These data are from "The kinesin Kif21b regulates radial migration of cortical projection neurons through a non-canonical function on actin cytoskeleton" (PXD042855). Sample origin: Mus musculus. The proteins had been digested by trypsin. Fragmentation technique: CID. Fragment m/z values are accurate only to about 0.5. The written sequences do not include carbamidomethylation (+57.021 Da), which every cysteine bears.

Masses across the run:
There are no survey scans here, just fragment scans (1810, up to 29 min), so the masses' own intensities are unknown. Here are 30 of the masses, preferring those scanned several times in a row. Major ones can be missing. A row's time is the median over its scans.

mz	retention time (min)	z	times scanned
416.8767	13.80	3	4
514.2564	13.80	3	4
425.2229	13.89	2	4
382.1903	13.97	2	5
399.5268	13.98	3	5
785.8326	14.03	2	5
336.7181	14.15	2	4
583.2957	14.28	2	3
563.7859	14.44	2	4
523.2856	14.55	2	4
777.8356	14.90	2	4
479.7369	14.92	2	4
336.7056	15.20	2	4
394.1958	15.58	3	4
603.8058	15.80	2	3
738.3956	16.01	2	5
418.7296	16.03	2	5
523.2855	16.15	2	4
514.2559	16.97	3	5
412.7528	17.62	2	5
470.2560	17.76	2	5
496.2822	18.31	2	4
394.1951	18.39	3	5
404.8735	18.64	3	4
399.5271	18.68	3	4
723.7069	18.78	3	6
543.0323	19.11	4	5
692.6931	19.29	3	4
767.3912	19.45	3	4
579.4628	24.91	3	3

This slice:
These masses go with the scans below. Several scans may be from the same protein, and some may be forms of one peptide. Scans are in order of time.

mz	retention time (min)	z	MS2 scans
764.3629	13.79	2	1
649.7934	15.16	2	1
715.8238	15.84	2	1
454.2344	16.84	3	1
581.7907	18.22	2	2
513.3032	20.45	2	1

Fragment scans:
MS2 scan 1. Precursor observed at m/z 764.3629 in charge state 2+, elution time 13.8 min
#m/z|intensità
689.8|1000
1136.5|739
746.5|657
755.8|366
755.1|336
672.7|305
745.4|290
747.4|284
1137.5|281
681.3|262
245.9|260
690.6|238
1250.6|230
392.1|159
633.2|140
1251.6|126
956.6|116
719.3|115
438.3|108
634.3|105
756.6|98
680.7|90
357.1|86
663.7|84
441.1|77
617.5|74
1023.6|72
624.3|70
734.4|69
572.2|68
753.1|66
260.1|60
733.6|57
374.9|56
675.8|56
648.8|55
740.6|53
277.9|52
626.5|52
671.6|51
Marked peaks:
y3 +NQM: 392.1
y5 +QI: 633.2
y12^2+: 672.7
b6: 572.2
b10: 1023.6
b11 +I: 1136.5
b12 +N: 1250.6
b13^2+ +Q: 689.8
y2-H2O: 260.1
y6-NH3: 753.1
y7-H2O^2+: 441.1
prec-H2O^2+: 755.1
b12 M+1: 1251.6
Hits:
#1 AITSAQGEHQINQM (99%)
From: Kinesin-like protein KIF21B (Kif21b, Q9QXL1)

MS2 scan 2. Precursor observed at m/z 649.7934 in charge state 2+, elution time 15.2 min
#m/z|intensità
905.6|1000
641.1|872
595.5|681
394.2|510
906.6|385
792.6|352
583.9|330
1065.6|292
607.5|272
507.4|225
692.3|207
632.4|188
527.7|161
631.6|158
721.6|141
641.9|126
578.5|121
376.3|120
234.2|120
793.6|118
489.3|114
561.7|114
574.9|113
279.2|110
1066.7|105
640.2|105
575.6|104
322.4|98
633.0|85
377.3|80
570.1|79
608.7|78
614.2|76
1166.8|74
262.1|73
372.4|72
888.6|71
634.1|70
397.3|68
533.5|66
Marked peaks:
y2 +TN: 234.2
y3 +C: 394.2
y4 +I: 507.4
y5 +A: 578.5
y6 +N: 692.3
b4: 397.3
b6 +PI: 607.5
b7 +N: 721.6
b8 +A: 792.6
b9 +I: 905.6
b10 +C: 1065.6
b10^2+: 533.5
b11 +T: 1166.8
b11^2+: 583.9
y3-H2O: 376.3
b9-NH3: 888.6
prec-H2O^2+: 641.1
b6 M+1: 608.7
b8 M+1: 793.6
b9 M+1: 906.6
b10 M+1: 1066.7
Hits:
#1 GHDSPINAICTN (99%)
From: Kinesin-like protein KIF21B (Kif21b, Q9QXL1)

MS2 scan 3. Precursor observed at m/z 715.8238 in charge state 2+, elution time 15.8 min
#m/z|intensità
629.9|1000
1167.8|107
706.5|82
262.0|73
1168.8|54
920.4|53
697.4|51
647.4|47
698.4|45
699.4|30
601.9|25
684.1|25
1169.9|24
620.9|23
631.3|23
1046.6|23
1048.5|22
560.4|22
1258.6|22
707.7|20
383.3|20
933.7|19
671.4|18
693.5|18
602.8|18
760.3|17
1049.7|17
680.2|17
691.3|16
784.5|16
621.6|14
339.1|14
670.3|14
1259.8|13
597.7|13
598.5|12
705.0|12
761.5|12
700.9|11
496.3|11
Marked peaks:
y5: 560.4
y6 +S: 647.4
y8 +CI: 920.4
y9 +Q: 1048.5
y11^2+ +PL: 629.9
b4: 383.3
b6 +QC: 671.4
b7 +I: 784.5
y11-H2O^2+: 620.9
prec-H2O^2+: 706.5
y9 M+1: 1049.7
Hits:
#1 TAPLQCISM[+15.9949]AEGH (95%)
From: Kinesin-like protein KIF21B (Kif21b, Q9QXL1)

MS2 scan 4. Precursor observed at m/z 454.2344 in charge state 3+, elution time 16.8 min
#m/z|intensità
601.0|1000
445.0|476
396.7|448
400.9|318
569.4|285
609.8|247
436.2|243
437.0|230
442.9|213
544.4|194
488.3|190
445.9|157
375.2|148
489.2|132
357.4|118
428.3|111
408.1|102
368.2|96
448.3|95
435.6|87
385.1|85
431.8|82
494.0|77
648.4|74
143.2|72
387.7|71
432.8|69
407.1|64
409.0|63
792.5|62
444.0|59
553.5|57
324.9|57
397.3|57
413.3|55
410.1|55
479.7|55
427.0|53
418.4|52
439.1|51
Marked peaks:
y3 +NNK: 375.2
y4 +L: 488.3
y5 +C: 648.4
y5^2+: 324.9
y6^2+ +S: 368.2
y7 +G: 792.5
y7^2+: 396.7
y10^2+ +EAL: 553.5
y11^2+ +L: 609.8
b2 +AA: 143.2
b4 +LE: 385.1
b6 +AL: 569.4
b8^2+ +GS: 357.4
b10^2+ +CL: 494.0
y7-H2O^2+: 387.7
y9-H2O^2+: 479.7
y10-H2O^2+: 544.4
y11-H2O^2+: 601.0
b9-H2O^2+ or a5: 428.3
prec-H2O^3+: 448.3
Hits:
#1 AALEALGSCLNNK (99%)
From: Serine hydroxymethyltransferase, mitochondrial (Shmt2, Q9CZN7)

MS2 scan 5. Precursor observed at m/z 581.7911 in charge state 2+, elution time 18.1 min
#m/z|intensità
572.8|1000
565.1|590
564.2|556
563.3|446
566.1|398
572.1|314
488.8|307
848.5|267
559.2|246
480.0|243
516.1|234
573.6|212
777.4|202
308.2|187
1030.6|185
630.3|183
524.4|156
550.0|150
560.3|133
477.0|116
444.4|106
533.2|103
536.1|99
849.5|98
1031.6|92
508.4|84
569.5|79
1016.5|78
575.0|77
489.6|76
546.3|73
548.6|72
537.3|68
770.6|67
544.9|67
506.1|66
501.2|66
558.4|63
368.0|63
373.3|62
Marked peaks:
y3 +LLK: 373.3
y4 +A: 444.4
y5 +D: 559.2
y6 +A: 630.3
y7 +M[+15.9949]: 777.4
y8 +A: 848.5
y9^2+ +Q: 488.8
y10^2+ +A: 524.4
b5: 533.2
b10: 1016.5
b4-H2O: 368.0
b5-NH3: 516.1
prec-H2O^2+: 572.8
y8 M+1: 849.5
Hits:
#1 N[+0.9840]AQAM[+15.9949]ADALLK (90%)
#2 NAQ[+0.9840]AM[+15.9949]ADALLK (10%)
Too few site-determining ions to place the modification firmly.
From: Serine hydroxymethyltransferase, mitochondrial (Shmt2, Q9CZN7)

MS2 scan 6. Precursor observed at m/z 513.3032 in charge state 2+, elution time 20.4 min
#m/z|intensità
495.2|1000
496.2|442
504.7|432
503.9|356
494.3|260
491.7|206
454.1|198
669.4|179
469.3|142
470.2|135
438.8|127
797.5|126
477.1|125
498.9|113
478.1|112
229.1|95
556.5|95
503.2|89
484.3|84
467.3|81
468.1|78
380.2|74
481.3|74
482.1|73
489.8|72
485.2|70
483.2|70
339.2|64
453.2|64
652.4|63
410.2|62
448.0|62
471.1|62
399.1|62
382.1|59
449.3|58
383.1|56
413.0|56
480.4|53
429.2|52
Marked peaks: no assignments
Hits: unidentified

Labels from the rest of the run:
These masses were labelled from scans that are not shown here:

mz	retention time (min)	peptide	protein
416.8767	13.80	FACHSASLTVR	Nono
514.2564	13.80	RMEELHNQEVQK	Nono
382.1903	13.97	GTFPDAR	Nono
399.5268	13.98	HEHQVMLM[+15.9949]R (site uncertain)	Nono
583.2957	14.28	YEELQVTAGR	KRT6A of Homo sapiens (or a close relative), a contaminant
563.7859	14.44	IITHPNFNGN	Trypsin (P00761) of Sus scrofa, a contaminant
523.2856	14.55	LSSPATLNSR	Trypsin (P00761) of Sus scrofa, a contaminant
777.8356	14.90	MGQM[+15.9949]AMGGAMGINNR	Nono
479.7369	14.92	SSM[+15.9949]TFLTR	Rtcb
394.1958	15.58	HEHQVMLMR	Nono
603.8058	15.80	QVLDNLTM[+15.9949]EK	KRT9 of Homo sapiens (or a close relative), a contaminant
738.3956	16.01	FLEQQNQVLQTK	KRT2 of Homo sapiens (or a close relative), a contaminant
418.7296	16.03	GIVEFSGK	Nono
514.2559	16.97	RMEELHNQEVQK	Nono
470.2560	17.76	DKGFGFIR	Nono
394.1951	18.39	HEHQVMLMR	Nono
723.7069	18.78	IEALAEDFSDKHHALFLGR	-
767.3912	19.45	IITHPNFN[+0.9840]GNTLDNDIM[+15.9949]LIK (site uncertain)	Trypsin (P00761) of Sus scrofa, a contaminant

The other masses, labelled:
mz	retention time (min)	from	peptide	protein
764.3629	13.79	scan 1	AITSAQGEHQINQM	Kif21b
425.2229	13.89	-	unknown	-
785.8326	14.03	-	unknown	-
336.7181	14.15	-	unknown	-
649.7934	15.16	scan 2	GHDSPINAICTN	Kif21b
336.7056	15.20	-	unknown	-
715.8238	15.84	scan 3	TAPLQCISM[+15.9949]AEGH	Kif21b
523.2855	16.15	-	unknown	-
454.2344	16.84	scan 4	AALEALGSCLNNK	Shmt2
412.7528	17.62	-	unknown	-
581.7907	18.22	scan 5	N[+0.9840]AQAM[+15.9949]ADALLK (site uncertain)	Shmt2
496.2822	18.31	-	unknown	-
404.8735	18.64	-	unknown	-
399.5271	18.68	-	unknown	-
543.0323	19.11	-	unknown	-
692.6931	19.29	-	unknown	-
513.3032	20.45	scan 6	unknown	-
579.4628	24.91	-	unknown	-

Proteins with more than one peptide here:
- Scans 1, 2 and 3: 3 peptides of Kinesin-like protein KIF21B (Kif21b, Q9QXL1). These scans cover residues 1297-1309, 1407-1420 and 1587-1598 of its 1668 residues.
- Scans 4 and 5: 2 peptides of Serine hydroxymethyltransferase, mitochondrial (Shmt2, Q9CZN7). These scans cover residues 83-95 and 357-367 of its 504 residues.